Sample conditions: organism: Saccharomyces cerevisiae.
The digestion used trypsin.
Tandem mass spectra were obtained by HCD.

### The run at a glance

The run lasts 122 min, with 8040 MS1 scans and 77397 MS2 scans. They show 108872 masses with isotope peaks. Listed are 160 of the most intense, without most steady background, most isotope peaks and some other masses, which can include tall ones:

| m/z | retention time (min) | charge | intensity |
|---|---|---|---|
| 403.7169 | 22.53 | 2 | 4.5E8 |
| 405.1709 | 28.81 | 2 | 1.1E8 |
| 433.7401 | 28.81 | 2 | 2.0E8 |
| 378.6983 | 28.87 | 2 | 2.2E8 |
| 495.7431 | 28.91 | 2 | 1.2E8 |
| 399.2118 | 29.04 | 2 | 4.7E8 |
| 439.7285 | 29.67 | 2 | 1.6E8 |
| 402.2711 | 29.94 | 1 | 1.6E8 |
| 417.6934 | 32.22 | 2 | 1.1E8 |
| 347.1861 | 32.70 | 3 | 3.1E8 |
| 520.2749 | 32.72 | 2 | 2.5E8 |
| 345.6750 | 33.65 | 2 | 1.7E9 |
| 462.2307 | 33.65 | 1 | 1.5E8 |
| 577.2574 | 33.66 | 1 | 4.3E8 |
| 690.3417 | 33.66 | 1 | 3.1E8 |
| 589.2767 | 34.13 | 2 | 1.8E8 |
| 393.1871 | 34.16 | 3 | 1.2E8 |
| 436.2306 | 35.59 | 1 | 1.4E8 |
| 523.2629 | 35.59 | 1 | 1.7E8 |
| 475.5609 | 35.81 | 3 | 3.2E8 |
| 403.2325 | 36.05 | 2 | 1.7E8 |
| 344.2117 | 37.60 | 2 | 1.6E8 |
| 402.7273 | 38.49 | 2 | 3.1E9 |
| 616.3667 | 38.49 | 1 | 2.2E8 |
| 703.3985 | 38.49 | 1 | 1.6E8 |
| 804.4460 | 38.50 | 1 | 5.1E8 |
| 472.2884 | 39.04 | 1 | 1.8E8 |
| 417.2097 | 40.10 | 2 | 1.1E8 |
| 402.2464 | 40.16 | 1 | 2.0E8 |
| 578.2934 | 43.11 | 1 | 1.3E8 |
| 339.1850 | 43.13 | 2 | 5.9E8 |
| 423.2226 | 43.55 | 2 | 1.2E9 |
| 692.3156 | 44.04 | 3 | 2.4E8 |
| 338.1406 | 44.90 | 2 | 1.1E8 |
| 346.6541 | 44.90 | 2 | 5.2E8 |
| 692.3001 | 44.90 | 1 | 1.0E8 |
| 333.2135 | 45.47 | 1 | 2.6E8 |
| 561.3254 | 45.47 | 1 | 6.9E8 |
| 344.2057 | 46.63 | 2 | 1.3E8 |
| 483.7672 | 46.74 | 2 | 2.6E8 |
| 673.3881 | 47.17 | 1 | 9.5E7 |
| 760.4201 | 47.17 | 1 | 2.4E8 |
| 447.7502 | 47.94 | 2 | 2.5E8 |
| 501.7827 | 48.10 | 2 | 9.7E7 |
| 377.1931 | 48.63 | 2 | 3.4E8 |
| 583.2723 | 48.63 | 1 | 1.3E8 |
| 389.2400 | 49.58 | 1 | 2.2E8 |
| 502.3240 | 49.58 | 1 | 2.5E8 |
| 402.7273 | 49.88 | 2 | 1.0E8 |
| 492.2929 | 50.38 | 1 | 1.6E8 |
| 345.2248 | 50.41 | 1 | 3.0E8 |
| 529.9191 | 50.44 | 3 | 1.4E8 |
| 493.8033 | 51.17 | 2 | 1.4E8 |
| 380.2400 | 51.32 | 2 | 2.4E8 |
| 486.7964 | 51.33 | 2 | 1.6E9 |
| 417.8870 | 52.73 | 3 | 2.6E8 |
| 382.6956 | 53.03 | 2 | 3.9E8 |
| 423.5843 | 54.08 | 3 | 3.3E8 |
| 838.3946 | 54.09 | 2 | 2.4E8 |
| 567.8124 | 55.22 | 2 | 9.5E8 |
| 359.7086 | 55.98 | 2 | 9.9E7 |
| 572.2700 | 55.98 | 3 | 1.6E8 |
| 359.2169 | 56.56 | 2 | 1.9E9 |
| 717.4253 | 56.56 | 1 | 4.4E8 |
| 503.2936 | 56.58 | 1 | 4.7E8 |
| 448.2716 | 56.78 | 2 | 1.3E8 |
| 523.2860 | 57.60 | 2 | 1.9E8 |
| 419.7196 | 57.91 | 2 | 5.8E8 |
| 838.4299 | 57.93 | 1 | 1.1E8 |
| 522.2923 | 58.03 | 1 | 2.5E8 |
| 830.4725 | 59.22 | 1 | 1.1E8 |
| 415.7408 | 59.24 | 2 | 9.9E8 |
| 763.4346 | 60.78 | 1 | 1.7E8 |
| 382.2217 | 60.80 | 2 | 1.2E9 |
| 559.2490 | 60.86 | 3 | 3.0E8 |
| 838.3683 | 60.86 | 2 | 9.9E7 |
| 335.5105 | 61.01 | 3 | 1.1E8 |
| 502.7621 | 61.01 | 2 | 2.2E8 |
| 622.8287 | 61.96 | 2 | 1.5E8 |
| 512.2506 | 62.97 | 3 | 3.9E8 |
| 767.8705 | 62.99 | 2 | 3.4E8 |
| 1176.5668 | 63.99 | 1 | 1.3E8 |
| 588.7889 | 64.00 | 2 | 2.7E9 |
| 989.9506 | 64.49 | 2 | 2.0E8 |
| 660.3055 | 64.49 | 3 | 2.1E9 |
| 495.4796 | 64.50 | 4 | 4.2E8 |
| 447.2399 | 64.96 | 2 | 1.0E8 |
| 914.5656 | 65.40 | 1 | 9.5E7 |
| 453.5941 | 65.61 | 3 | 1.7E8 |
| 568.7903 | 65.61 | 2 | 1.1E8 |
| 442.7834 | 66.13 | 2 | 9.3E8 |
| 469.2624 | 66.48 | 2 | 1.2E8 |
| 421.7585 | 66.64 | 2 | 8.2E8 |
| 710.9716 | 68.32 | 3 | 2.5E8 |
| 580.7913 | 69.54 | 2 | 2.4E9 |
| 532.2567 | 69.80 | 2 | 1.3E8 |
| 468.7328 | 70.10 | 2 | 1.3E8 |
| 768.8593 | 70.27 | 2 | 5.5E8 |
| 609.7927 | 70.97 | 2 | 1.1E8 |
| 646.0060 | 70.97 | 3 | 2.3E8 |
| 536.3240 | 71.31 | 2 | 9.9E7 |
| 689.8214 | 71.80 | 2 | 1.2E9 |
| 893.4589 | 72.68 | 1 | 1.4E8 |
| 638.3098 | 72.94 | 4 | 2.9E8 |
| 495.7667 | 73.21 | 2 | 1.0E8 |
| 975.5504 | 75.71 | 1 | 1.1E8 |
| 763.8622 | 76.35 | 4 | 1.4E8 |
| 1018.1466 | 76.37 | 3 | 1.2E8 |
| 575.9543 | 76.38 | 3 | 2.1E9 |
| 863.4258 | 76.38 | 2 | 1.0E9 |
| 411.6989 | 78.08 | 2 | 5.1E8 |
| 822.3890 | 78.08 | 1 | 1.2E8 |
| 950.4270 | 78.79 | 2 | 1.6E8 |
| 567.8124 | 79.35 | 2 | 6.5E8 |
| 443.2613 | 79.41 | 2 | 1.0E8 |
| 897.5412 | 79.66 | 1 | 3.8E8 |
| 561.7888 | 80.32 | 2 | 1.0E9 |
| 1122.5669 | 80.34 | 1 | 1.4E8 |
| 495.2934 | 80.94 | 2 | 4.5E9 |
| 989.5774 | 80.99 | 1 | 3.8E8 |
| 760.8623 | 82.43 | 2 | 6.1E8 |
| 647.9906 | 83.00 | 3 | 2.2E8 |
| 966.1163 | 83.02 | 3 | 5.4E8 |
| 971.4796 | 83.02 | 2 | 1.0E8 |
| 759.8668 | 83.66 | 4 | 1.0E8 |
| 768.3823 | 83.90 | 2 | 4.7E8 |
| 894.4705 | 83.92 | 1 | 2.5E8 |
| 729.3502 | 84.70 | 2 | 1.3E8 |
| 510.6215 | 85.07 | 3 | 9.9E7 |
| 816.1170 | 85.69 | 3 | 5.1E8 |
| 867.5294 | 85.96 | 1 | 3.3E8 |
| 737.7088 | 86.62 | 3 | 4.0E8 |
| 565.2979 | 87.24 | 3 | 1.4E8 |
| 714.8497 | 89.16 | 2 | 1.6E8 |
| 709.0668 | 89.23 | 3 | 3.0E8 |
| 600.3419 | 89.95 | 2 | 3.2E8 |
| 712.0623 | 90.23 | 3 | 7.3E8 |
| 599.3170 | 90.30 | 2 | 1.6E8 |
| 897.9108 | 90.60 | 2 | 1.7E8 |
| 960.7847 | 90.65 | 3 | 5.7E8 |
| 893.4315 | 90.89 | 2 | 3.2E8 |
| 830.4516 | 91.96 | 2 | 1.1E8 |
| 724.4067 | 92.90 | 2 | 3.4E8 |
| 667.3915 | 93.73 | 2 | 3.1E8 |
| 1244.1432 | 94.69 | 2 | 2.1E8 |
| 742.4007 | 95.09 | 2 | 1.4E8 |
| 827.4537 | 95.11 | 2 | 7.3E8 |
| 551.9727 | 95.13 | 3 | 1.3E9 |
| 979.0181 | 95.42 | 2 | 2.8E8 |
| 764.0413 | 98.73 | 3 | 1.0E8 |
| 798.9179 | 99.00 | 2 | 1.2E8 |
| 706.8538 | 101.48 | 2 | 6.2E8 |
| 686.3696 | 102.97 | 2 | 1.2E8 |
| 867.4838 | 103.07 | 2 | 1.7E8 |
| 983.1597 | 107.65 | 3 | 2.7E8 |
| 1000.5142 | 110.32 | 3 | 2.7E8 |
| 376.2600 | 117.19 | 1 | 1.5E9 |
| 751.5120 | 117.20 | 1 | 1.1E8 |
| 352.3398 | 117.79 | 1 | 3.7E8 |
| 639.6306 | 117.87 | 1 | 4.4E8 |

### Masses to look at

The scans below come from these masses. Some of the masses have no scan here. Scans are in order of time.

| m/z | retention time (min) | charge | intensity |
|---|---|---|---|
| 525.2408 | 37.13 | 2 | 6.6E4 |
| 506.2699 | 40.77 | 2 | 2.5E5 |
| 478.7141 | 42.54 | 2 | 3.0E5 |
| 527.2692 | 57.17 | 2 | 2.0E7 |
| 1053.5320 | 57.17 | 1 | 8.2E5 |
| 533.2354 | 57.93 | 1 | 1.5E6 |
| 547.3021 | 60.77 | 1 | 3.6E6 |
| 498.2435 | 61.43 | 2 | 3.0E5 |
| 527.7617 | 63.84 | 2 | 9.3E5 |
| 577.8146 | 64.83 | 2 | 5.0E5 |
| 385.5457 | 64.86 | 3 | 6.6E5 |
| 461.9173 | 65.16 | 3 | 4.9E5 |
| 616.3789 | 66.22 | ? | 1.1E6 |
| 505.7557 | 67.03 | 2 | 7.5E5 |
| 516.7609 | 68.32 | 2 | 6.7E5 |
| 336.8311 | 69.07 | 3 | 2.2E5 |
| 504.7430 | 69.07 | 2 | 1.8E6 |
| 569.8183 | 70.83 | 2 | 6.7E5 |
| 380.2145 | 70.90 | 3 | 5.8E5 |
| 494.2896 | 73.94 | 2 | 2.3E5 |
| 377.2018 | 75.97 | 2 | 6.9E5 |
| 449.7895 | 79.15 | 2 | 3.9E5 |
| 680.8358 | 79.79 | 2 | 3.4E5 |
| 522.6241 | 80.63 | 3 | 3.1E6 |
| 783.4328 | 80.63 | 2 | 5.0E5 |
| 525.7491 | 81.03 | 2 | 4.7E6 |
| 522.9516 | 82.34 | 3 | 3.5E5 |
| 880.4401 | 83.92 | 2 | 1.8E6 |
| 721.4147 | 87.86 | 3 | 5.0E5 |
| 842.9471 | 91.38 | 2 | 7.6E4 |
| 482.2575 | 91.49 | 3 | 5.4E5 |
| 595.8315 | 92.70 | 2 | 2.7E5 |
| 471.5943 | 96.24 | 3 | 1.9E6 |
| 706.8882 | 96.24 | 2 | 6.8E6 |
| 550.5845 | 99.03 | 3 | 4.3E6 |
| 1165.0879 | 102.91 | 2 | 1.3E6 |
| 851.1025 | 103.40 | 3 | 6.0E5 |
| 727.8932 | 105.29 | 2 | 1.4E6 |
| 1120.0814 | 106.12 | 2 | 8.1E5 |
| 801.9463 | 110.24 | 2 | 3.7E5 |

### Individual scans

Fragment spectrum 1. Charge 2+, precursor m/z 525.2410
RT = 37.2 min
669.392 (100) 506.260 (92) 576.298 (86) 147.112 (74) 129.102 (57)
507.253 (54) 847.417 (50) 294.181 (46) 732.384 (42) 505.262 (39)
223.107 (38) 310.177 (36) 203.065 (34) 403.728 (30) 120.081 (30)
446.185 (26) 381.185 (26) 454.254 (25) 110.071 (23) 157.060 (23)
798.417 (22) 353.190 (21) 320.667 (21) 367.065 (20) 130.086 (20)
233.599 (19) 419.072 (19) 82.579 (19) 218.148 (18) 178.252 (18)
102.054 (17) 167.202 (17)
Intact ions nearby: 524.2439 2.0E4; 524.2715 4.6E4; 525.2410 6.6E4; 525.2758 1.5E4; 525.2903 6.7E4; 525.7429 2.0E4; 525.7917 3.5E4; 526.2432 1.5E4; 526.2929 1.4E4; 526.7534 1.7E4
Best hit: SDDGVATEQK
Reliability: 99%
Ion assignments: 147.11 [y1+ +K]; 505.26 [y4+ +TEQ]; 576.30 [y5+ +A]; 732.38 [y7+ +GV]; 847.42 [y8+ +D]; 203.07 [b2+ +SD]; 129.10 [y1-H2O+]; 130.09 [y1-NH3+]; 102.05 [immonium E]

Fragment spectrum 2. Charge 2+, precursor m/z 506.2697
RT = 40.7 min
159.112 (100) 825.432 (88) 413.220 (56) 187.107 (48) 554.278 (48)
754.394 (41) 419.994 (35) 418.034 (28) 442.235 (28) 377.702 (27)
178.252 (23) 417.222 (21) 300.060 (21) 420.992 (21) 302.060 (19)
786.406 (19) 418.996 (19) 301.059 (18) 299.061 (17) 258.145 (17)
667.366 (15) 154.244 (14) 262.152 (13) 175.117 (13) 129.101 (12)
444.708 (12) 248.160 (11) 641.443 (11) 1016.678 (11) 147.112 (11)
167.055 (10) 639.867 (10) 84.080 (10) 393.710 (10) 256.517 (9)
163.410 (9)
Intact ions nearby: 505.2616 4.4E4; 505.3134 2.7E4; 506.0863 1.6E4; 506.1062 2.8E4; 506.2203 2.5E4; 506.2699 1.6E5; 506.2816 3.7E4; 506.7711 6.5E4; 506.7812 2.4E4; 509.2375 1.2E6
Best hit: SVASIHNQR
Reliability: 99%
Ion assignments: 175.12 [y1+ +R]; 417.22 [y3+ +NQ]; 554.28 [y4+ +H]; 667.37 [y5+ +I]; 754.39 [y6+ +S]; 377.70 [y6++]; 825.43 [y7+ +A]; 413.22 [y7++]; 187.11 [b2+ +SV]; 258.15 [b3+ +A]; 159.11 [a2+]

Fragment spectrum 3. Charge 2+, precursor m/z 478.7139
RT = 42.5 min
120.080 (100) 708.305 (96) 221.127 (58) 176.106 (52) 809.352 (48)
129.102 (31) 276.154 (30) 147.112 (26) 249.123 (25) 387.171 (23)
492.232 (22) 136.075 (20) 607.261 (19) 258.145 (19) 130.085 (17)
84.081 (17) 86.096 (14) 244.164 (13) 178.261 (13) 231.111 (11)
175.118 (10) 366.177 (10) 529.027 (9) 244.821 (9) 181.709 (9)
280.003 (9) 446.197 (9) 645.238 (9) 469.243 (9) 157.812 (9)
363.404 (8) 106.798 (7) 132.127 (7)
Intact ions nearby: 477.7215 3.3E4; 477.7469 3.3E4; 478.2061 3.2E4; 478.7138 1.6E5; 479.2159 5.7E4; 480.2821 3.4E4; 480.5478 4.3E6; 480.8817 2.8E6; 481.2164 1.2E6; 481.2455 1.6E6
Best hit: FTTDSEEK
Reliability: 99%
Ion assignments: 147.11 [y1+ +K]; 276.15 [y2+ +E]; 492.23 [y4+ +SE]; 607.26 [y5+ +D]; 708.31 [y6+ +T]; 809.35 [y7+ +T]; 249.12 [b2+ +FT]; 129.10 [y1-H2O+]; 130.09 [y1-NH3+]; 258.15 [y2-H2O+]; 231.11 [b2-H2O+]; 221.13 [a2+]; 84.08 [immonium K-NH3]; 120.08 [immonium F]

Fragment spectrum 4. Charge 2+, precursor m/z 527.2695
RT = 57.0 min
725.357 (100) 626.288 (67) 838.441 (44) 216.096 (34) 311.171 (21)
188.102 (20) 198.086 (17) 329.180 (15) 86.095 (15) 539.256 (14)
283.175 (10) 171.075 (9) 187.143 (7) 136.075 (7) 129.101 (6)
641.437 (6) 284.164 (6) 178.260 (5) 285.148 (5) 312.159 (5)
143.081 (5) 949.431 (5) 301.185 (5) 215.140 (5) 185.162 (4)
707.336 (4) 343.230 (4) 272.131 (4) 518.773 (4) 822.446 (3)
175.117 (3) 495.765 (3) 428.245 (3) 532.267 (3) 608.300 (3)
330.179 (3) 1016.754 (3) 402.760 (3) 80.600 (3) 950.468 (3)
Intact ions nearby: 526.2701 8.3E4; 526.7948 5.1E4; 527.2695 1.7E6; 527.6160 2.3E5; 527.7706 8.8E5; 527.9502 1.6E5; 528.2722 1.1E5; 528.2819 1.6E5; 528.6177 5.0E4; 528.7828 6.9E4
Best hit: NTIVSSYNR
Reliability: 99%
Ion assignments: 175.12 [y1+ +R]; 539.26 [y4+ +SYN]; 626.29 [y5+ +S]; 725.36 [y6+ +V]; 838.44 [y7+ +I]; 216.10 [b2+ +NT]; 329.18 [b3+ +I]; 428.25 [b4+ +V]; 272.13 [y2-NH3+]; 707.34 [y6-H2O+]; 198.09 [b2-H2O+]; 311.17 [b3-H2O+]; 312.16 [b3-NH3+]; 188.10 [a2+]; 301.19 [a3+]; 187.14 [int. TI-CO]; 215.14 [int. TI]; 86.10 [immonium L/I]; 136.08 [immonium Y]

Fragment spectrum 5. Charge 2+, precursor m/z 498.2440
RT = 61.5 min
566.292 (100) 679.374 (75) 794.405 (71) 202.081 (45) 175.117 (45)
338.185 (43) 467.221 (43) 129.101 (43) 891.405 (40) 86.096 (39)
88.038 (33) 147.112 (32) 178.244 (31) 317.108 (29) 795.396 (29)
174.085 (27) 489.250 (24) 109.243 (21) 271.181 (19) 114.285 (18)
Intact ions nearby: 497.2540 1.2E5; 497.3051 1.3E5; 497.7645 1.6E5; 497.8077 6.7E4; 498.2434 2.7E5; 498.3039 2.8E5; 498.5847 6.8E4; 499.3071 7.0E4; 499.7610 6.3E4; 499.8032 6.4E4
Best hit: NSDIVEYR
Reliability: 99%
Ion assignments: 175.12 [y1+ +R]; 338.19 [y2+ +Y]; 467.22 [y3+ +E]; 566.29 [y4+ +V]; 679.37 [y5+ +I]; 794.41 [y6+ +D]; 202.08 [b2+ +NS]; 317.11 [b3+ +D]; 174.09 [a2+]; 86.10 [immonium L/I]; 88.04 [immonium D]

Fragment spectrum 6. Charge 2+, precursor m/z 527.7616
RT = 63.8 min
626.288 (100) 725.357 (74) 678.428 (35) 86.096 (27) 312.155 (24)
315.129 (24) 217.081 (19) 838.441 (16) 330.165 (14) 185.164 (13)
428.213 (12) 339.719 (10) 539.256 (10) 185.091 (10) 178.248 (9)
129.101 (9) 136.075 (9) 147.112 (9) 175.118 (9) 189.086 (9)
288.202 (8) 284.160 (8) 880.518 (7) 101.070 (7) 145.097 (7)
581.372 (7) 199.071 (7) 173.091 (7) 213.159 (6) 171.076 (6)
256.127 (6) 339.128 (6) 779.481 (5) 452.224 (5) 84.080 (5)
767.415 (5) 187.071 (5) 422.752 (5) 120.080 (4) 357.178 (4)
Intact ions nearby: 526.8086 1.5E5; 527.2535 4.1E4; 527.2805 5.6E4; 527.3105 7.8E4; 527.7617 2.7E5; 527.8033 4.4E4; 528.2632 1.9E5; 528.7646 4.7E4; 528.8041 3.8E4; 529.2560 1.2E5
Compared with scan 4, the neutral mass is about 0.98 Da heavier. The peaks in common include scan 4's y1+, y4+, y5+, y6+ and y7+. Shifted by that mass: scan 4's b2+ to 217.08, b3+ to 330.17.
Best hit: N[+0.9840]TIVSSYNR
Reliability: 98%
Ion assignments: 175.12 [y1+ +R]; 452.22 [y3+ +YN]; 539.26 [y4+ +S]; 626.29 [y5+ +S]; 725.36 [y6+ +V]; 838.44 [y7+ +I]; 217.08 [b2+ +N[+0.9840]T]; 330.17 [b3+ +I]; 199.07 [b2-H2O+]; 312.16 [b3-H2O+]; 189.09 [a2+]; 185.16 [int. IV-CO]; 213.16 [int. IV]; 86.10 [immonium L/I]; 136.08 [immonium Y]

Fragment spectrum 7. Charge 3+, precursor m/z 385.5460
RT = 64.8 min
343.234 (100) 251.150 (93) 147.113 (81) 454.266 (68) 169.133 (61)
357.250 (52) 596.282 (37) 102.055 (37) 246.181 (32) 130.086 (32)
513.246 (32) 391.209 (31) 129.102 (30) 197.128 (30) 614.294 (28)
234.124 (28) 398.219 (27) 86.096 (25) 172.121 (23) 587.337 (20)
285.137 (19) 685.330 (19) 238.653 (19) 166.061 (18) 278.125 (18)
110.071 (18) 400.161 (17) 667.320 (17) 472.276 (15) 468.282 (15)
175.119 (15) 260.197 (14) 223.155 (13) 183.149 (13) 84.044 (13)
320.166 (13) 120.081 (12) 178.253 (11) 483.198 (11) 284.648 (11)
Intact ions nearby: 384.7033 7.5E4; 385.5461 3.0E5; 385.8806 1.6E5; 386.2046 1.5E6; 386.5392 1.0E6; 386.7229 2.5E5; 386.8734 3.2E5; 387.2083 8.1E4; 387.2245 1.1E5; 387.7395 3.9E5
Best hit: M[+15.9949]GHLLTEPLK
Reliability: 90%
Ion assignments: 147.11 [y1+ +K]; 260.20 [y2+ +L]; 357.25 [y3+ +P]; 587.34 [y5+ +TE]; 284.65 [b5++]; 129.10 [y1-H2O+]; 130.09 [y1-NH3+]; 468.28 [y4-H2O+]; 278.13 [b3-CH4SO+]; 391.21 [b4-CH4SO+]; 84.04 [immonium E-H2O]; 86.10 [immonium L/I]; 102.06 [immonium E]; 110.07 [immonium H]

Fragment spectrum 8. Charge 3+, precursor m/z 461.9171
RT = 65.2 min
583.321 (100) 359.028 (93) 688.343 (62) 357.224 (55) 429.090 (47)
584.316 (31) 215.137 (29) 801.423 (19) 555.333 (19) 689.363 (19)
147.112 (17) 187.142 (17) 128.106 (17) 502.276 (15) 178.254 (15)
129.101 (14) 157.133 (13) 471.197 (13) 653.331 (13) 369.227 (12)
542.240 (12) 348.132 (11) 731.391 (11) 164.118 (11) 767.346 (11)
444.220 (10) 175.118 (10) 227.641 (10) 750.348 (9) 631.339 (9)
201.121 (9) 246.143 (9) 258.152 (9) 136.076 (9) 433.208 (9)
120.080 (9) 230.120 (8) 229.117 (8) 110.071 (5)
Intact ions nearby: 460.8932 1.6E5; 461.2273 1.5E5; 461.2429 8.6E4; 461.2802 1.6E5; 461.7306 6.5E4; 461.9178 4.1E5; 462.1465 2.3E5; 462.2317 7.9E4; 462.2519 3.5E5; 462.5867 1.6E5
Best hit: RTVPELGEFHAK
Reliability: 99%
Ion assignments: 147.11 [y1+ +K]; 502.28 [y4+ +FHA]; 688.34 [y6+ +GE]; 801.42 [y7+ +L]; 258.15 [b2+ +RT]; 357.22 [b3+ +V]; 227.64 [b4++ +P]; 583.32 [b5+ +E]; 129.10 [y1-H2O+]; 201.12 [y2-NH3+]; 471.20 [int. GEFH]; 110.07 [immonium H]; 120.08 [immonium F]

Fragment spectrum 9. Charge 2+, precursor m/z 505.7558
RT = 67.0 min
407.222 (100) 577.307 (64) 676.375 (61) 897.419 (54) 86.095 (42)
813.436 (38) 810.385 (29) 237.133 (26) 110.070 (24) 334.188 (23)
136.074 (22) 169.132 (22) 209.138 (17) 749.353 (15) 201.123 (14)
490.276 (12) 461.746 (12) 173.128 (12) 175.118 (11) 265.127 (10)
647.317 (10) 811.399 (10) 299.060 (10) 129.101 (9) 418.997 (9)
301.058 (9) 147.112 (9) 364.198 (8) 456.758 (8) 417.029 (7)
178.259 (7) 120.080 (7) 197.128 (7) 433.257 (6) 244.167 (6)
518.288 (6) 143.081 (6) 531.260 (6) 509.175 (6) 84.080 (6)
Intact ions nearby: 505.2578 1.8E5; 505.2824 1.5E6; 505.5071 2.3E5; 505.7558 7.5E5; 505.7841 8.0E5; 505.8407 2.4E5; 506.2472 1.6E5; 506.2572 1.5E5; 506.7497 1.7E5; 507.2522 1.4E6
Best hit: ISYEEIEK
Reliability: 99%
Ion assignments: 147.11 [y1+ +K]; 647.32 [y5+]; 810.39 [y6+ +Y]; 897.42 [y7+ +S]; 201.12 [b2+ +IS]; 129.10 [y1-H2O+]; 173.13 [a2+]; 84.08 [immonium K-NH3]; 86.10 [immonium L/I]; 136.07 [immonium Y]

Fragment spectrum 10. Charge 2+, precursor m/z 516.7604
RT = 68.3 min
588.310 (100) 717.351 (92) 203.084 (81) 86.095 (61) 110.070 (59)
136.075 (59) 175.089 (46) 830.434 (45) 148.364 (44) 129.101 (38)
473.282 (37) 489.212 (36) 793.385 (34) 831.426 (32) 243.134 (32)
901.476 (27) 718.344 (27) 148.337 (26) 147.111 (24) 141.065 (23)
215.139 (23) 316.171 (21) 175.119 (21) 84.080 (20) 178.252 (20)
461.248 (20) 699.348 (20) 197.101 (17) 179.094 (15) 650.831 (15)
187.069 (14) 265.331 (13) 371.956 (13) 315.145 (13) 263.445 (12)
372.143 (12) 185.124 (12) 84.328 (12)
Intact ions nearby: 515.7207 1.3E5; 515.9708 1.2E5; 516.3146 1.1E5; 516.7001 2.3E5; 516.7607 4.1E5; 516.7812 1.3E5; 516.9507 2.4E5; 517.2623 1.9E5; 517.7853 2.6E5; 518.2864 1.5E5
Best hit: MALEN[+0.9840]GGLAR
Reliability: 99%
Ion assignments: 175.12 [y1+ +R]; 473.28 [y5+]; 588.31 [y6+ +N[+0.9840]]; 717.35 [y7+ +E]; 830.43 [y8+ +L]; 901.48 [y9+ +A]; 203.08 [b2+ +MA]; 316.17 [b3+ +L]; 699.35 [y7-H2O+]; 175.09 [a2+]; 215.14 [int. LE-CO]; 243.13 [int. LE]; 86.10 [immonium L/I]

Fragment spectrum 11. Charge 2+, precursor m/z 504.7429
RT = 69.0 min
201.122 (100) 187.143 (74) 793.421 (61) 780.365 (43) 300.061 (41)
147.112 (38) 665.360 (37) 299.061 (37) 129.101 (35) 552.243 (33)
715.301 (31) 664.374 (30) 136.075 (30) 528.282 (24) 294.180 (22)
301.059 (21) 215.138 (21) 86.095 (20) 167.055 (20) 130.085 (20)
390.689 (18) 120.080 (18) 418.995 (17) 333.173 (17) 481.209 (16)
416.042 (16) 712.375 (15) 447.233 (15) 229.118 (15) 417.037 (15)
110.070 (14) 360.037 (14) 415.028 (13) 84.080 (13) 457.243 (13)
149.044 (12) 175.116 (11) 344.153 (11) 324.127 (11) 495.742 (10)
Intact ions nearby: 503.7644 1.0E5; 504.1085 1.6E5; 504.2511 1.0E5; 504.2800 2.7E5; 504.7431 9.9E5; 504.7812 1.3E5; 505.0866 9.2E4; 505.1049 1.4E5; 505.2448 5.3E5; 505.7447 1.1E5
Best hit: DLDHAYFK
Reliability: 99%
Ion assignments: 147.11 [y1+ +K]; 294.18 [y2+ +F]; 457.24 [y3+ +Y]; 528.28 [y4+ +A]; 333.17 [y5++ +H]; 780.37 [y6+ +D]; 390.69 [y6++]; 447.23 [y7++ +L]; 229.12 [b2+ +DL]; 481.21 [b4+ +DH]; 552.24 [b5+ +A]; 715.30 [b6+ +Y]; 129.10 [y1-H2O+]; 130.09 [y1-NH3+]; 201.12 [a2+]; 495.74 [precursor-H2O++]; 324.13 [int. DHA]; 84.08 [immonium K-NH3]; 86.10 [immonium L/I]; 110.07 [immonium H]; 120.08 [immonium F]; 136.08 [immonium Y]

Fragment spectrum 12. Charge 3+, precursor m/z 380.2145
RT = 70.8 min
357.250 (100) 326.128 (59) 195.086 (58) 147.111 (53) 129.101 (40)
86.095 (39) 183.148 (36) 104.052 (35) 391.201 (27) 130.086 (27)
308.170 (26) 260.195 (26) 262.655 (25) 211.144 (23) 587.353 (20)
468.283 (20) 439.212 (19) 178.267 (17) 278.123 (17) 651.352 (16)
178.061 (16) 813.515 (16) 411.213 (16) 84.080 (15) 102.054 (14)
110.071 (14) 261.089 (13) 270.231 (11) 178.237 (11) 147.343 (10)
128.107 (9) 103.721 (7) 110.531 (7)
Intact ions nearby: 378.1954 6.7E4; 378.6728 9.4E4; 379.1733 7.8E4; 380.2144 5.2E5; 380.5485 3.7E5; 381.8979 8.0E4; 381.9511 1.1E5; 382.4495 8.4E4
Compared with scan 7, the neutral mass is about 15.99 Da lighter. Shared peaks include scan 7's y1+, y2+ and y3+.
Best hit: MGHLLTEPLK
Reliability: 99%
Ion assignments: 147.11 [y1+ +K]; 260.20 [y2+ +L]; 357.25 [y3+ +P]; 813.52 [y7+]; 326.13 [b3+ +MGH]; 439.21 [b4+ +L]; 129.10 [y1-H2O+]; 130.09 [y1-NH3+]; 468.28 [y4-H2O+]; 183.15 [int. PL-CO]; 195.09 [int. GH]; 211.14 [int. PL]; 308.17 [int. GHL]; 84.08 [immonium K-NH3]; 86.10 [immonium L/I]; 102.05 [immonium E]; 104.05 [immonium M]; 110.07 [immonium H]

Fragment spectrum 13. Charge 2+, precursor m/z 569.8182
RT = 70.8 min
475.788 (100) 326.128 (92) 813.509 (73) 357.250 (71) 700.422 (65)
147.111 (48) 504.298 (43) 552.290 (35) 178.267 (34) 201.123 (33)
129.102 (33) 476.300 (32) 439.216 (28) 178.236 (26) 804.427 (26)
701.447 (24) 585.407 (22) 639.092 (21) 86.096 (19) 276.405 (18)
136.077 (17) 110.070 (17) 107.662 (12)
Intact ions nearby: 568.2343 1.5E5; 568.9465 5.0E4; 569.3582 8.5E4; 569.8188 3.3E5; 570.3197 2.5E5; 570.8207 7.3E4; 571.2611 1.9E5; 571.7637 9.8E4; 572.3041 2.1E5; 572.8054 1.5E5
The same neutral mass as scan 12, at another charge and at about the same time. Recurring here: that scan's b3+, b4+, y1+, y3+ and y7+.
Best hit: MGHLLTEPLK
Reliability: 99%
Ion assignments: 147.11 [y1+ +K]; 357.25 [y3+ +PL]; 700.42 [y6+ +LTE]; 813.51 [y7+ +L]; 475.79 [y8++ +H]; 504.30 [y9++ +G]; 326.13 [b3+ +MGH]; 439.22 [b4+ +L]; 552.29 [b5+ +L]; 129.10 [y1-H2O+]; 86.10 [immonium L/I]; 110.07 [immonium H]

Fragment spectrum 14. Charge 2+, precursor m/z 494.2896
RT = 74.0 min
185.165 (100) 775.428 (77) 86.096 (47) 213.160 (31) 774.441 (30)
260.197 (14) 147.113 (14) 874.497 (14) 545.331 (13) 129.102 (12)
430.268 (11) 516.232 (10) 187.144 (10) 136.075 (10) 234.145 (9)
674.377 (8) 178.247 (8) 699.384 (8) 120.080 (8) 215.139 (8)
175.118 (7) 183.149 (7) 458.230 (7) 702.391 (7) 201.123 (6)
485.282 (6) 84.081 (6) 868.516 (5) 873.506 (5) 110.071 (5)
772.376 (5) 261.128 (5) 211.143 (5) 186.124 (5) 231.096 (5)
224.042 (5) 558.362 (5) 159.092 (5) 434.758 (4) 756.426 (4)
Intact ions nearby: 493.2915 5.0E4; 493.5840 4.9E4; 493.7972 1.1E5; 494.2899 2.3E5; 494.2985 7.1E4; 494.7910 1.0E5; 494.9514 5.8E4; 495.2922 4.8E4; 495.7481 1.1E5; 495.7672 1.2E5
Best hit: LVTEGIDIK
Reliability: 99%
Ion assignments: 147.11 [y1+ +K]; 260.20 [y2+ +I]; 545.33 [y5+ +GID]; 674.38 [y6+ +E]; 775.43 [y7+ +T]; 874.50 [y8+ +V]; 213.16 [b2+ +LV]; 129.10 [y1-H2O+]; 185.17 [a2+]; 485.28 [precursor-H2O++]; 201.12 [int. VT]; 231.10 [int. TE]; 84.08 [immonium K-NH3]; 86.10 [immonium L/I]

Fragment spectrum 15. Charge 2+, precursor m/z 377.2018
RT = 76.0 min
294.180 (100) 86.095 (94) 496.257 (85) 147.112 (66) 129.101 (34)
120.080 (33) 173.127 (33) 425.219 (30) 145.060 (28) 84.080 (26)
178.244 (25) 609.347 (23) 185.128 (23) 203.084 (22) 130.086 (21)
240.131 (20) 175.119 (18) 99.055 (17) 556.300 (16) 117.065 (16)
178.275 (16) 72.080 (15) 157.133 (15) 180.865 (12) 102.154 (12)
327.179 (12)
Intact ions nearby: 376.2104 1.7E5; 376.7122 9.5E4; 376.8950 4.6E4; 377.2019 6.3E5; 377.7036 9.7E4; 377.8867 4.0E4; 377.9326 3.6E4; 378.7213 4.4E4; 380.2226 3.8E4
Best hit: GSLAMFK
Reliability: 99%
Ion assignments: 147.11 [y1+ +K]; 294.18 [y2+ +F]; 425.22 [y3+ +M]; 496.26 [y4+ +A]; 609.35 [y5+ +L]; 145.06 [b2+ +GS]; 129.10 [y1-H2O+]; 130.09 [y1-NH3+]; 240.13 [b3-H2O+]; 117.07 [a2+]; 157.13 [int. LA-CO]; 185.13 [int. LA]; 203.08 [int. AM]; 84.08 [immonium K-NH3]; 86.10 [immonium L/I]; 120.08 [immonium F]

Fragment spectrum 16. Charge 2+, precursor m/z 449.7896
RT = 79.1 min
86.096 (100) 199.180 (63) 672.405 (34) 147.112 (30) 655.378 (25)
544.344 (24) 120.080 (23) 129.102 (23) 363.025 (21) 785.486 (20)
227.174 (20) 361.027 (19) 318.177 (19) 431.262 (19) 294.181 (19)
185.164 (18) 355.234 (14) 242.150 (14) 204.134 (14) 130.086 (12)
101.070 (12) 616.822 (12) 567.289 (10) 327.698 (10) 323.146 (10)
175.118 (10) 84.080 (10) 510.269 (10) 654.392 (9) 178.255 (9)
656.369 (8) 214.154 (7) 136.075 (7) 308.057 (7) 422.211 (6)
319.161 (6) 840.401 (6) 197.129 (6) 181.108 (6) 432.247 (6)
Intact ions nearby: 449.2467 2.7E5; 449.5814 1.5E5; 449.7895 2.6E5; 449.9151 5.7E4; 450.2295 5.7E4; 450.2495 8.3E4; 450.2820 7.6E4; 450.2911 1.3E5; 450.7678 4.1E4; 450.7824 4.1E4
Best hit: ILQILNGK
Reliability: 99%
Ion assignments: 147.11 [y1+ +K]; 204.13 [y2+ +G]; 318.18 [y3+ +N]; 431.26 [y4+ +L]; 544.34 [y5+ +I]; 672.41 [y6+ +Q]; 785.49 [y7+ +L]; 227.17 [b2+ +IL]; 355.23 [b3+ +Q]; 129.10 [y1-H2O+]; 130.09 [y1-NH3+]; 655.38 [y6-NH3+]; 199.18 [a2+]; 214.15 [int. LQ-CO]; 242.15 [int. LQ]; 84.08 [immonium K-NH3]; 86.10 [immonium L/I]; 101.07 [immonium Q]

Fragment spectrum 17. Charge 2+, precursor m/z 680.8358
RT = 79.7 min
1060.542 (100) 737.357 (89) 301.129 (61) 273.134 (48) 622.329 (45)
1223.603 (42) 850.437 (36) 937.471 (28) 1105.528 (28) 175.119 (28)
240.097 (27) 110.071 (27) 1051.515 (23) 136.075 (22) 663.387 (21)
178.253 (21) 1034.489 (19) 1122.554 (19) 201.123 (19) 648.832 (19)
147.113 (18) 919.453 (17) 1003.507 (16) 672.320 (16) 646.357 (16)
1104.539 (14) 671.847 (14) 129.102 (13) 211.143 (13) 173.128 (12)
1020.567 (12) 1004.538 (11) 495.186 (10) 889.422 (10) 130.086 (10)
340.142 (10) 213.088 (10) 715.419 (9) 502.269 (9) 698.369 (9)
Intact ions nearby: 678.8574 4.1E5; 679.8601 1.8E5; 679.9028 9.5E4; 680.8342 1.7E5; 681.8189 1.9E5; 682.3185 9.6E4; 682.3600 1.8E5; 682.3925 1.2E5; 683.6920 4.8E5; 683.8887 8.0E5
Best hit: HYGPQDFEVLR
Reliability: 99%
Ion assignments: 175.12 [y1+ +R]; 663.39 [y5+]; 502.27 [y8++ +PQD]; 1060.54 [y9+ +G]; 1223.60 [y10+ +Y]; 301.13 [b2+ +HY]; 646.36 [y5-NH3+]; 340.14 [b3-H2O+]; 273.13 [a2+]; 672.32 [precursor-NH3++]; 110.07 [immonium H]; 136.08 [immonium Y]

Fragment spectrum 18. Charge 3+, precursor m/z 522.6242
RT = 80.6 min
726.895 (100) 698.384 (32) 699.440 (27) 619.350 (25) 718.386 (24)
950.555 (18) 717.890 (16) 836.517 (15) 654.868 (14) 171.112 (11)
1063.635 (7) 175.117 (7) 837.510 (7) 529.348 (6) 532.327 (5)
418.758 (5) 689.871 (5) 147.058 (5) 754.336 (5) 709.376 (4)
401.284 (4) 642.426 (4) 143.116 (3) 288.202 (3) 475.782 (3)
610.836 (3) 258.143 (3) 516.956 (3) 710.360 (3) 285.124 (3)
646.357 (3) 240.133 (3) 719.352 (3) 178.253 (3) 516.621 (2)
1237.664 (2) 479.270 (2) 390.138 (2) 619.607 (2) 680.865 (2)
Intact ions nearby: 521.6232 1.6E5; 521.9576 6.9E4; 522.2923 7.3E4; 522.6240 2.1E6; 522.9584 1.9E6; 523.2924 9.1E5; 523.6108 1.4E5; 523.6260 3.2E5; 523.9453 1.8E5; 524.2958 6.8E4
Best hit: IGSAC[+71.0371]LNHGLQILR
Reliability: 90%
Ion assignments: 175.12 [y1+ +R]; 288.20 [y2+ +L]; 401.28 [y3+ +I]; 529.35 [y4+ +Q]; 642.43 [y5+ +L]; 699.44 [y6+ +G]; 836.52 [y7+ +H]; 418.76 [y7++]; 950.56 [y8+ +N]; 475.78 [y8++]; 1063.64 [y9+ +L]; 532.33 [y9++]; 1237.66 [y10+ +C[+71.0371]]; 619.35 [y10++]; 654.87 [y11++ +A]; 698.38 [y12++ +S]; 726.90 [y13++ +G]; 171.11 [b2+ +IG]; 258.14 [b3+ +S]; 610.84 [y10-NH3++]; 646.36 [y11-NH3++]; 689.87 [y12-NH3++]; 717.89 [y13-H2O++]; 718.39 [y13-NH3++]; 240.13 [b3-H2O+]; 143.12 [a2+]; 516.62 [precursor-H2O+++]; 516.96 [precursor-NH3+++]

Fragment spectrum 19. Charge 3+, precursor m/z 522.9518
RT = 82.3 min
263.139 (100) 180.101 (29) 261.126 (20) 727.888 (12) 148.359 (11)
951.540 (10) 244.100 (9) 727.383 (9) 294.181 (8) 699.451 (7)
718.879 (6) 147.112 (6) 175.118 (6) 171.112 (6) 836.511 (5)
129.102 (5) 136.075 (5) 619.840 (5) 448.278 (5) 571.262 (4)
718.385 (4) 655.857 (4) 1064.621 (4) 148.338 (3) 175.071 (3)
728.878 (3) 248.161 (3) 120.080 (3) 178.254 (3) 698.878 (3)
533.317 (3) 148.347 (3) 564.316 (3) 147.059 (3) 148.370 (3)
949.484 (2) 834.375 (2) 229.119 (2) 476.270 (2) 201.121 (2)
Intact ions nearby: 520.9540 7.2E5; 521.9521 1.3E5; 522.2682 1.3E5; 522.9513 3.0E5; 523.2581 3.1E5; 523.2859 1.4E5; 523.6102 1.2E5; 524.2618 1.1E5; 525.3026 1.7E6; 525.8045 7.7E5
Against scan 18, the neutral mass is about 0.98 Da heavier. The peaks in common include scan 18's b2+, y1+, y6+ and y7+. Moved by the same mass, divided by the ion's charge: that scan's y8+ to 951.54, y8++ to 476.27, y9+ to 1064.62, y10++ to 619.84, y12++ to 698.88.
Best hit: IGSAC[+71.0371]LN[+0.9840]HGLQILR
Reliability: 90%
Ion assignments: 175.12 [y1+ +R]; 699.45 [y6+]; 836.51 [y7+ +H]; 951.54 [y8+ +N[+0.9840]]; 476.27 [y8++]; 1064.62 [y9+ +L]; 619.84 [y10++ +C[+71.0371]]; 698.88 [y12++ +SA]; 727.38 [y13++ +G]; 171.11 [b2+ +IG]; 718.39 [y13-H2O++]; 718.88 [y13-NH3++]; 727.89 [y13++ isotope]

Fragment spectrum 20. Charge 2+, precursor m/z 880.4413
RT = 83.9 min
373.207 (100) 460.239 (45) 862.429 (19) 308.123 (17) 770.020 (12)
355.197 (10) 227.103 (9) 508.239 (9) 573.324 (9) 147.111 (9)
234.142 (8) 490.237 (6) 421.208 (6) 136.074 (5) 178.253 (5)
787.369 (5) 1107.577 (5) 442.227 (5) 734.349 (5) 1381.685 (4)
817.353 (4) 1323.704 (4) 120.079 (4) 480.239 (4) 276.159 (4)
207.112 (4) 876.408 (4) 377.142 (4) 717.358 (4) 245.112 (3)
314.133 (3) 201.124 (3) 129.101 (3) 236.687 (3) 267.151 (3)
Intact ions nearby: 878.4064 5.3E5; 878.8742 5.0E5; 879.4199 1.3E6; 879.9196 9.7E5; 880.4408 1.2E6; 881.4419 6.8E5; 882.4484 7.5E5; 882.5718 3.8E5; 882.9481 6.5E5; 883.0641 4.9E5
Best hit: KQ[+0.9840]QTIDEQSQISPEK
Reliability: 20%
Alternatives: KQQTIDEQ[+0.9840]SQISPEK, 15%; KQQTIDEQSQ[+0.9840]ISPEK, 15%; KQQ[+0.9840]TIDEQSQISPEK, 15%
Ion assignments, taking the likeliest candidate: 147.11 [y1+ +K]; 276.16 [y2+ +E]; 373.21 [y3+ +P]; 460.24 [y4+ +S]; 573.32 [y5+ +I]; 129.10 [y1-H2O+]; 355.20 [y3-H2O+]; 442.23 [y4-H2O+]; 734.35 [b13-NH3++]; 201.12 [int. IS]; 227.10 [int. PE]; 314.13 [int. SPE]

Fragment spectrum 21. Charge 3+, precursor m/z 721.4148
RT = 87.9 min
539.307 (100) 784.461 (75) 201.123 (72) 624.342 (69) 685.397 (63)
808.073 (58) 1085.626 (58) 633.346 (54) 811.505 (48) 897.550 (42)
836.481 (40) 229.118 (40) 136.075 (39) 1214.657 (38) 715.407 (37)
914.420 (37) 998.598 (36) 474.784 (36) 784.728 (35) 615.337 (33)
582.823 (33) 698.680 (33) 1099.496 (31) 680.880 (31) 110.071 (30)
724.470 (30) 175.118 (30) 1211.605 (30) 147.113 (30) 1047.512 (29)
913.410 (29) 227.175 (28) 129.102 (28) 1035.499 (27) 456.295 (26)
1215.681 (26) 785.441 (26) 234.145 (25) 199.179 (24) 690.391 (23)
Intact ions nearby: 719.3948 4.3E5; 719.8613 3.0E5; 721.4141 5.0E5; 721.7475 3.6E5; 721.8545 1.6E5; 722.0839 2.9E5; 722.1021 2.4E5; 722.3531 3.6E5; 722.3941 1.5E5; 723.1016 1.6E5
Best hit: RLVELLSHESTLVQTPALR
Reliability: 99%
Ion assignments: 175.12 [y1+ +R]; 456.30 [y4+ +PAL]; 685.40 [y6+ +QT]; 784.46 [y7+ +V]; 897.55 [y8+ +L]; 998.60 [y9+ +T]; 1085.63 [y10+ +S]; 1214.66 [y11+ +E]; 724.47 [b6+]; 811.51 [b7+ +S]; 474.78 [b8++ +H]; 539.31 [b9++ +E]; 582.82 [b10++ +S]; 633.35 [b11++ +T]; 624.34 [b11-H2O++]; 680.88 [b12-H2O++]; 715.41 [precursor-H2O+++]; 199.18 [int. LL-CO]; 201.12 [int. LS]; 227.18 [int. LL]; 229.12 [int. VE]; 110.07 [immonium H]

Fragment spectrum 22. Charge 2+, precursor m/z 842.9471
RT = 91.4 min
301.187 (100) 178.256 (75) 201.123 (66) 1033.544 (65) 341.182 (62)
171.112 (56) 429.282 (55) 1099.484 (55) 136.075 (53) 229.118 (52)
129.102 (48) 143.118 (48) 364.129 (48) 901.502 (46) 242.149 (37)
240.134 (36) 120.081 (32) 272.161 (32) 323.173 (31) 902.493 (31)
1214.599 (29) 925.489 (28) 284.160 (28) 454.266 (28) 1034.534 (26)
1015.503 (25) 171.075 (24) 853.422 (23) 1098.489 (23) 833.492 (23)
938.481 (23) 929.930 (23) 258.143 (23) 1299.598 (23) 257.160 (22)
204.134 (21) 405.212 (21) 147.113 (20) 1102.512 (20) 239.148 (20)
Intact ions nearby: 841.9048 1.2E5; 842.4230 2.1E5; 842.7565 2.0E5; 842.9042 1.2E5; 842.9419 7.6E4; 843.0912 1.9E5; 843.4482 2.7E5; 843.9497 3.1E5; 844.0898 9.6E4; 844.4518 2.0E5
Best hit: no confident match

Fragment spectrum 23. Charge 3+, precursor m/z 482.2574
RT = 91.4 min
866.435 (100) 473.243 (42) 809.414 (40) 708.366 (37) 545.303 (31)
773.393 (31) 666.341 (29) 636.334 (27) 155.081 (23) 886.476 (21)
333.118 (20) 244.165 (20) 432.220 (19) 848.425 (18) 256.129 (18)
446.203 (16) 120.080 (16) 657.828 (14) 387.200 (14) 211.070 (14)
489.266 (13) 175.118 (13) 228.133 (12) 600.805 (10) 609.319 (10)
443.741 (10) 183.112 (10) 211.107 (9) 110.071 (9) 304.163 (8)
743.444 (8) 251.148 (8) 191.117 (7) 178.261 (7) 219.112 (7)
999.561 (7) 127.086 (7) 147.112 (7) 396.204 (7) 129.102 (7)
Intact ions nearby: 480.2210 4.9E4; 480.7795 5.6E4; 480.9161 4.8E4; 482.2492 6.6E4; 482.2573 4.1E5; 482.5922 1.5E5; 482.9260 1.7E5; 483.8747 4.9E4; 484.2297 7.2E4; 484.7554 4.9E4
Best hit: LNW[+31.9898]ILHFGTSPK
Reliability: 90%
Ion assignments: 147.11 [y1+ +K]; 244.17 [y2+ +P]; 489.27 [y5+ +GTS]; 636.33 [y6+ +F]; 773.39 [y7+ +H]; 387.20 [y7++]; 886.48 [y8+ +L]; 443.74 [y8++]; 999.56 [y9+ +I]; 609.32 [y10++ +W[+31.9898]]; 666.34 [y11++ +N]; 228.13 [b2+ +LN]; 446.20 [b3+ +W[+31.9898]]; 129.10 [y1-H2O+]; 600.81 [y10-NH3++]; 657.83 [y11-NH3++]; 211.11 [b2-NH3+]; 110.07 [immonium H]; 120.08 [immonium F]

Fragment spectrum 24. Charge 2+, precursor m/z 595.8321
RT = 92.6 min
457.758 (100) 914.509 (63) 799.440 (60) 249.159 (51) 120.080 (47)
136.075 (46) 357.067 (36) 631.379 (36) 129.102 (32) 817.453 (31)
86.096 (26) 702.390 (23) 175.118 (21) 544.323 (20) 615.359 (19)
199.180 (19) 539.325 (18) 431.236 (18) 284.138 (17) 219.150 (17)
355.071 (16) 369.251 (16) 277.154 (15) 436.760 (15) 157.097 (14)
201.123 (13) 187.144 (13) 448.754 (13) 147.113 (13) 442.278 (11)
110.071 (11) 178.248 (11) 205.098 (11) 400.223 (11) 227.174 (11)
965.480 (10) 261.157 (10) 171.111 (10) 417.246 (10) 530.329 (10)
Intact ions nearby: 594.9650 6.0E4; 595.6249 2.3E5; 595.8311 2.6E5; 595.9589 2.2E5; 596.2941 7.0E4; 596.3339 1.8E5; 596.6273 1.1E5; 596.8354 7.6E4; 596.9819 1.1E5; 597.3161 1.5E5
Best hit: IYPWTLGVNK
Reliability: 99%
Ion assignments: 147.11 [y1+ +K]; 261.16 [y2+ +N]; 417.25 [y4+ +GV]; 530.33 [y5+ +L]; 631.38 [y6+ +T]; 817.45 [y7+ +W]; 914.51 [y8+ +P]; 457.76 [y8++]; 277.15 [b2+ +IY]; 129.10 [y1-H2O+]; 400.22 [y4-NH3+]; 799.44 [y7-H2O+]; 448.75 [y8-H2O++]; 249.16 [a2+]; 157.10 [int. GV]; 171.11 [int. LG]; 284.14 [int. PW]; 86.10 [immonium L/I]; 136.08 [immonium Y]

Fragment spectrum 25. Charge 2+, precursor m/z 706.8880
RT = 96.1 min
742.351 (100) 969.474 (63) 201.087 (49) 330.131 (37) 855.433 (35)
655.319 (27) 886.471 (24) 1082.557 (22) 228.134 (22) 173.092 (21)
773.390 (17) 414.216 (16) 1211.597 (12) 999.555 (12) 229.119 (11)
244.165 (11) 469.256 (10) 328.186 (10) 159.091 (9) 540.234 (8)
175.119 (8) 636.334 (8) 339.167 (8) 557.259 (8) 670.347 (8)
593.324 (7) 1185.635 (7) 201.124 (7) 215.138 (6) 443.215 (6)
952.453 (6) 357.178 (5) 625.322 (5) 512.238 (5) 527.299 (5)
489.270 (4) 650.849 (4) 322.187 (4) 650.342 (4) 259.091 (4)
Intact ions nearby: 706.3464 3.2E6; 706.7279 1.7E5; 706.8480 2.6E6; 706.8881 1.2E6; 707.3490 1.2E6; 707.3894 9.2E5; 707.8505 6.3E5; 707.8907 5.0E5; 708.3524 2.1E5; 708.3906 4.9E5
Against scan 23, the neutral mass is about 31.99 Da lighter. The peaks in common include that scan's b2+, y2+, y5+, y6+, y7+, y8+ and y9+. Moved by the same mass, divided by the ion's charge: that scan's b3+ to 414.22, y10++ to 593.32, y11++ to 650.34.
Best hit: LNWILHFGTSPK
Reliability: 99%
Ion assignments: 244.17 [y2+ +PK]; 489.27 [y5+ +GTS]; 636.33 [y6+ +F]; 773.39 [y7+ +H]; 886.47 [y8+ +L]; 999.56 [y9+ +I]; 1185.64 [y10+ +W]; 593.32 [y10++]; 650.34 [y11++ +N]; 228.13 [b2+ +LN]; 414.22 [b3+ +W]; 527.30 [b4+ +I]; 1082.56 [b9+]; 625.32 [b11-NH3++]; 159.09 [immonium W]; 650.85 [y11++ isotope]

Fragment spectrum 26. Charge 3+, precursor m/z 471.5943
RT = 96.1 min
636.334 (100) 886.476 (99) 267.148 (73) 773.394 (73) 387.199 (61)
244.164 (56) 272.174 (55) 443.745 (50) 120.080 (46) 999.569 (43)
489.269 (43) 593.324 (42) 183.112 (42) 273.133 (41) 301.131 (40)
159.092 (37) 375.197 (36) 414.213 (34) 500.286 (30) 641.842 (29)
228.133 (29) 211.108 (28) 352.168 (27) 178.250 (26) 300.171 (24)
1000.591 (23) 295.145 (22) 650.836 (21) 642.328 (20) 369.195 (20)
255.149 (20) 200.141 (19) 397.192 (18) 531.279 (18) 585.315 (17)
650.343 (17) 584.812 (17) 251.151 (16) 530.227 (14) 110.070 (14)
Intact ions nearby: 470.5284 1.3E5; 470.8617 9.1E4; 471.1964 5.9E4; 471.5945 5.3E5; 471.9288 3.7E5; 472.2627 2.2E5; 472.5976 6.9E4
Same neutral mass as scan 25, in a different charge state and at about the same time. The peaks in common include that scan's y2+, y5+, y6+, y7+, y8+, y9+, y10++ and y11++.
Best hit: LNWILHFGTSPK
Reliability: 99%
Ion assignments: 244.16 [y2+ +PK]; 489.27 [y5+ +GTS]; 636.33 [y6+ +F]; 773.39 [y7+ +H]; 387.20 [y7++]; 886.48 [y8+ +L]; 443.75 [y8++]; 999.57 [y9+ +I]; 500.29 [y9++]; 593.32 [y10++ +W]; 650.34 [y11++ +N]; 228.13 [b2+ +LN]; 414.21 [b3+ +W]; 585.32 [b10++]; 584.81 [y10-NH3++]; 641.84 [y11-NH3++]; 211.11 [b2-NH3+]; 397.19 [b3-NH3+]; 200.14 [a2+]; 251.15 [int. LH]; 272.17 [int. WI-CO]; 273.13 [int. NW-CO]; 300.17 [int. WI]; 301.13 [int. NW]; 110.07 [immonium H]; 120.08 [immonium F]; 159.09 [immonium W]

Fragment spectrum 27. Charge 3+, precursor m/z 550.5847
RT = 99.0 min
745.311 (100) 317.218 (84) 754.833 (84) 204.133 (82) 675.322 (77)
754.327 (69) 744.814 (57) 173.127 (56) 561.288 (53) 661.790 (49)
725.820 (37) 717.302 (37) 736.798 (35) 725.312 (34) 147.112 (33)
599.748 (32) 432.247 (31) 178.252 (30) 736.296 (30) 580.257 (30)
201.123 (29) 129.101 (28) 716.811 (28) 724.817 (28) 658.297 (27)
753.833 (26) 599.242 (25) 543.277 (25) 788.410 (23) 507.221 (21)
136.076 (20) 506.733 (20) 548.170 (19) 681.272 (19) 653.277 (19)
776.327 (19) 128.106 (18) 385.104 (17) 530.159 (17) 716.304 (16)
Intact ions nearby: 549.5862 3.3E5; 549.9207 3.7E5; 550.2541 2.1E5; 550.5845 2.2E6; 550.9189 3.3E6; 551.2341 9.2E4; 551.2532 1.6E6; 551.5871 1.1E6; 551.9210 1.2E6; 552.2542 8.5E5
Best hit: no peptide assigned

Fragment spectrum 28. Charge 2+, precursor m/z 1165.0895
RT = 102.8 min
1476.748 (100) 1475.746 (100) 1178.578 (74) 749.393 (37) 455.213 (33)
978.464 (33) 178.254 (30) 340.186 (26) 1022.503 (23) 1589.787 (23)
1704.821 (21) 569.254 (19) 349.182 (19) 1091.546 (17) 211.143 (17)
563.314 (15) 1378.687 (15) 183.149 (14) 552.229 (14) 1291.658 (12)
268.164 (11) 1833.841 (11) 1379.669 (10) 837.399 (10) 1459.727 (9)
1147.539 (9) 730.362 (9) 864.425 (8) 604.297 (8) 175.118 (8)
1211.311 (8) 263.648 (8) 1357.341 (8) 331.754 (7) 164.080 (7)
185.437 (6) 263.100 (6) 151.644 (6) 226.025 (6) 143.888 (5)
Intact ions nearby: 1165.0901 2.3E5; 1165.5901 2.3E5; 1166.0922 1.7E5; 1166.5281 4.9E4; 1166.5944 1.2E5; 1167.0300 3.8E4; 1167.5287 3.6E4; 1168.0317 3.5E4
Best hit: ATLPLEDNPSISINDWTISSR
Reliability: 99%
Ion assignments: 175.12 [y1+ +R]; 349.18 [y3+ +SS]; 563.31 [y5+ +TI]; 749.39 [y6+ +W]; 864.43 [y7+ +D]; 978.46 [y8+ +N]; 1091.55 [y9+ +I]; 1178.58 [y10+ +S]; 1291.66 [y11+ +I]; 1378.69 [y12+ +S]; 1475.75 [y13+ +P]; 1589.79 [y14+ +N]; 1704.82 [y15+ +D]; 1833.84 [y16+ +E]; 1022.50 [y18++ +PL]; 268.16 [b3-H2O+]; 837.40 [b8-NH3+]; 183.15 [int. LP-CO]; 211.14 [int. LP]; 340.19 [int. PLE]; 455.21 [int. PLED]; 569.25 [int. PLEDN]; 1476.75 [y13+ isotope]

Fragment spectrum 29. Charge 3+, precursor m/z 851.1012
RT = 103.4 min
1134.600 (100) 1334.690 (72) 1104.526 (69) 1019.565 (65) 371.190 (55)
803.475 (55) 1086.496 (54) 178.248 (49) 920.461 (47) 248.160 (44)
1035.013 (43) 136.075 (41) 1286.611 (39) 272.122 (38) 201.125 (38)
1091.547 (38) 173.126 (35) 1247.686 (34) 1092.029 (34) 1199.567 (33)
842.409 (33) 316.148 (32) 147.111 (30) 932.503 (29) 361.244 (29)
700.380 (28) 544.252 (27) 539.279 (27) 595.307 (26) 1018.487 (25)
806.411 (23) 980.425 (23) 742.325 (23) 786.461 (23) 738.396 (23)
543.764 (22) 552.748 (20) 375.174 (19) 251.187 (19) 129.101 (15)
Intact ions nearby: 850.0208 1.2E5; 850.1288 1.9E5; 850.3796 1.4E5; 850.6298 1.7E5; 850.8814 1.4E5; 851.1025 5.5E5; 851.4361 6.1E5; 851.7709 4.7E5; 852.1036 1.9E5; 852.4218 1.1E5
Best hit: YGELVHGFNSISLDSESELLLTK
Reliability: 90%
Ion assignments: 147.11 [y1+ +K]; 248.16 [y2+ +T]; 361.24 [y3+ +L]; 803.48 [y7+]; 1019.57 [y9+ +SE]; 1134.60 [y10+ +D]; 1247.69 [y11+ +L]; 1334.69 [y12+ +S]; 1104.53 [b10+]; 552.75 [b10++]; 129.10 [y1-H2O+]; 786.46 [y7-NH3+]; 1086.50 [b10-H2O+]; 543.76 [b10-H2O++]; 544.25 [b10-NH3++]; 1199.57 [b11-H2O+]; 1286.61 [b12-H2O+]; 173.13 [int. SI-CO]; 201.13 [int. SI]; 316.15 [int. SLD]; 136.08 [immonium Y]

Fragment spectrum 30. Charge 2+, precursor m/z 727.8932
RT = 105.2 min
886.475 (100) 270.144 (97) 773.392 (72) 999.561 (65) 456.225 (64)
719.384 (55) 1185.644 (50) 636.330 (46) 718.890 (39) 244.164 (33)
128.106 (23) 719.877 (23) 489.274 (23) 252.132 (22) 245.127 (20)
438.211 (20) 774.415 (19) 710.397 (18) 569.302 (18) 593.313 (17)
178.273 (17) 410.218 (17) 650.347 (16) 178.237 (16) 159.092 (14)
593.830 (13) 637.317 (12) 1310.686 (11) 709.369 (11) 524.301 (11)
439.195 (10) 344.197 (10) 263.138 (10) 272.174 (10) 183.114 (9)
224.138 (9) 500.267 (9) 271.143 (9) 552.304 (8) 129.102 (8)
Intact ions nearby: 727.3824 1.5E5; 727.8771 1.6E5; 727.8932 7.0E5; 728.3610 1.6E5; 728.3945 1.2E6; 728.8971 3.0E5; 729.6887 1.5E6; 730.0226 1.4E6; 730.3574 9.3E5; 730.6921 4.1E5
Against scan 25, this peptide measures about 42.01 Da heavier. The peaks in common include that scan's y5+, y6+, y7+, y8+, y9+, y10+, y10++ and y11++. Shifted by that mass: scan 25's b2+ to 270.14, b3+ to 456.23, b4+ to 569.30.
Best hit: [+42.0106]-LNWILHFGTSPK
Reliability: 70%
Ion assignments: 244.16 [y2+ +PK]; 489.27 [y5+ +GTS]; 636.33 [y6+ +F]; 773.39 [y7+ +H]; 886.48 [y8+ +L]; 999.56 [y9+ +I]; 1185.64 [y10+ +W]; 593.31 [y10++]; 650.35 [y11++ +N]; 270.14 [b2+ +[+42.0106]-LN]; 456.23 [b3+ +W]; 569.30 [b4+ +I]; 129.10 [y1-H2O+]; 252.13 [b2-H2O+]; 438.21 [b3-H2O+]; 439.20 [b3-NH3+]; 128.11 [a1+]; 718.89 [precursor-H2O++]; 719.38 [precursor-NH3++]; 159.09 [immonium W]

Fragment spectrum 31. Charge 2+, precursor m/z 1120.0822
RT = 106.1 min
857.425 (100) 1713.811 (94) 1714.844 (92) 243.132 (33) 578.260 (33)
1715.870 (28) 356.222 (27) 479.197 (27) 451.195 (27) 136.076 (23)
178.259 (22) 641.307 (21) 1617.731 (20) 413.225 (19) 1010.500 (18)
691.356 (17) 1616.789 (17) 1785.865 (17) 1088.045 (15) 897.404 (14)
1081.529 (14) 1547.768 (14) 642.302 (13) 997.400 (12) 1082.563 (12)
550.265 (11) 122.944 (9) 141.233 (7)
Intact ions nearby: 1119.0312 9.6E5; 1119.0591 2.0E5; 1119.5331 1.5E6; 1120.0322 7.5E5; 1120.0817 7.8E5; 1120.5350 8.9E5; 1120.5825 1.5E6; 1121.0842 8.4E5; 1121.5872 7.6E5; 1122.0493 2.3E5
Best hit: IELVAPPYQFAIYNNFSPR
Reliability: 90%
Ion assignments: 897.40 [y7+]; 1010.50 [y8+ +I]; 1081.53 [y9+ +A]; 1616.79 [y13+]; 1713.81 [y14+ +P]; 857.43 [y14++]; 243.13 [b2+ +IE]; 356.22 [b3+ +L]; 1715.87 [b15-H2O+]; 136.08 [immonium Y]

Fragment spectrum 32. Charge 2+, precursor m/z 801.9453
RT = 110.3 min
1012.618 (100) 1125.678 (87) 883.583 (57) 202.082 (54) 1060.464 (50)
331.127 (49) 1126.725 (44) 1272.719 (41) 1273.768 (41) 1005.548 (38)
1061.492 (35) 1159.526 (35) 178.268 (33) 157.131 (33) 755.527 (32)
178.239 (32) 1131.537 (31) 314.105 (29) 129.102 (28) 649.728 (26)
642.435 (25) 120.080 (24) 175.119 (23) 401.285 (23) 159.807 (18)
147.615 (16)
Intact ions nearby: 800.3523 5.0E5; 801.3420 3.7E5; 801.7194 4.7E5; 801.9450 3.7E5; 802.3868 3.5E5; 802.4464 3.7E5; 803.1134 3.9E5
Best hit: NSEFLEQLQLLLR
Reliability: 99%
Ion assignments: 175.12 [y1+ +R]; 401.29 [y3+ +LL]; 642.44 [y5+ +QL]; 755.53 [y6+ +L]; 883.58 [y7+ +Q]; 1012.62 [y8+ +E]; 1125.68 [y9+ +L]; 202.08 [b2+ +NS]; 331.13 [b3+ +E]; 120.08 [immonium F]

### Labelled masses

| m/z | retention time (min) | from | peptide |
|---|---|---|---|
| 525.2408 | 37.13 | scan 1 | SDDGVATEQK |
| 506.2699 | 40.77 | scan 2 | SVASIHNQR |
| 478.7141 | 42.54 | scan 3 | FTTDSEEK |
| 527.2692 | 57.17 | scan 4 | NTIVSSYNR |
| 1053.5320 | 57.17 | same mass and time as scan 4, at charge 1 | NTIVSSYNR |
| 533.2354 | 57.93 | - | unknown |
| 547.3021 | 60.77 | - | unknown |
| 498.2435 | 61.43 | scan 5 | NSDIVEYR |
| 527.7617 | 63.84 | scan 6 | N[+0.9840]TIVSSYNR |
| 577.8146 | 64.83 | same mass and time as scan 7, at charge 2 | M[+15.9949]GHLLTEPLK |
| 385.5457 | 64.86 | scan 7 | M[+15.9949]GHLLTEPLK |
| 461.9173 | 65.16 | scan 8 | RTVPELGEFHAK |
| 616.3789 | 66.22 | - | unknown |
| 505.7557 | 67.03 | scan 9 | ISYEEIEK |
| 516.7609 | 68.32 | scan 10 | MALEN[+0.9840]GGLAR |
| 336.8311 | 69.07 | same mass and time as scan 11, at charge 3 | DLDHAYFK |
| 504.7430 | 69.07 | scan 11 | DLDHAYFK |
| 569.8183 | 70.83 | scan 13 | MGHLLTEPLK |
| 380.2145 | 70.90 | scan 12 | MGHLLTEPLK |
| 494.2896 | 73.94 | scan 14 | LVTEGIDIK |
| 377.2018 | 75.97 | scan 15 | GSLAMFK |
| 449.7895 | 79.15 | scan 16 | ILQILNGK |
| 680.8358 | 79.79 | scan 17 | HYGPQDFEVLR |
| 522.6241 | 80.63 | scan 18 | IGSAC[+71.0371]LNHGLQILR |
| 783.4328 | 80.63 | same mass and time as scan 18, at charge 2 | IGSAC[+71.0371]LNHGLQILR |
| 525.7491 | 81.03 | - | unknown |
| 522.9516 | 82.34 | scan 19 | IGSAC[+71.0371]LN[+0.9840]HGLQILR |
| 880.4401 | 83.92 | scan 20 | KQ[+0.9840]QTIDEQSQISPEK (only a guess) |
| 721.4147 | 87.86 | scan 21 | RLVELLSHESTLVQTPALR |
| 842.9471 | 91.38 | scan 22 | unknown |
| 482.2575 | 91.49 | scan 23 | LNW[+31.9898]ILHFGTSPK |
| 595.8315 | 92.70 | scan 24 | IYPWTLGVNK |
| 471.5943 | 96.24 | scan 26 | LNWILHFGTSPK |
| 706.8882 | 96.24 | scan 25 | LNWILHFGTSPK |
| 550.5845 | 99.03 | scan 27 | unknown |
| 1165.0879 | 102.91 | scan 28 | ATLPLEDNPSISINDWTISSR |
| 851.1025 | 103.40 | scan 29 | YGELVHGFNSISLDSESELLLTK |
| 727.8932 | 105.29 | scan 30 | [+42.0106]-LNWILHFGTSPK (uncertain) |
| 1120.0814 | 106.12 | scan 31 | IELVAPPYQFAIYNNFSPR |
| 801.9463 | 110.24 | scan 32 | NSEFLEQLQLLLR |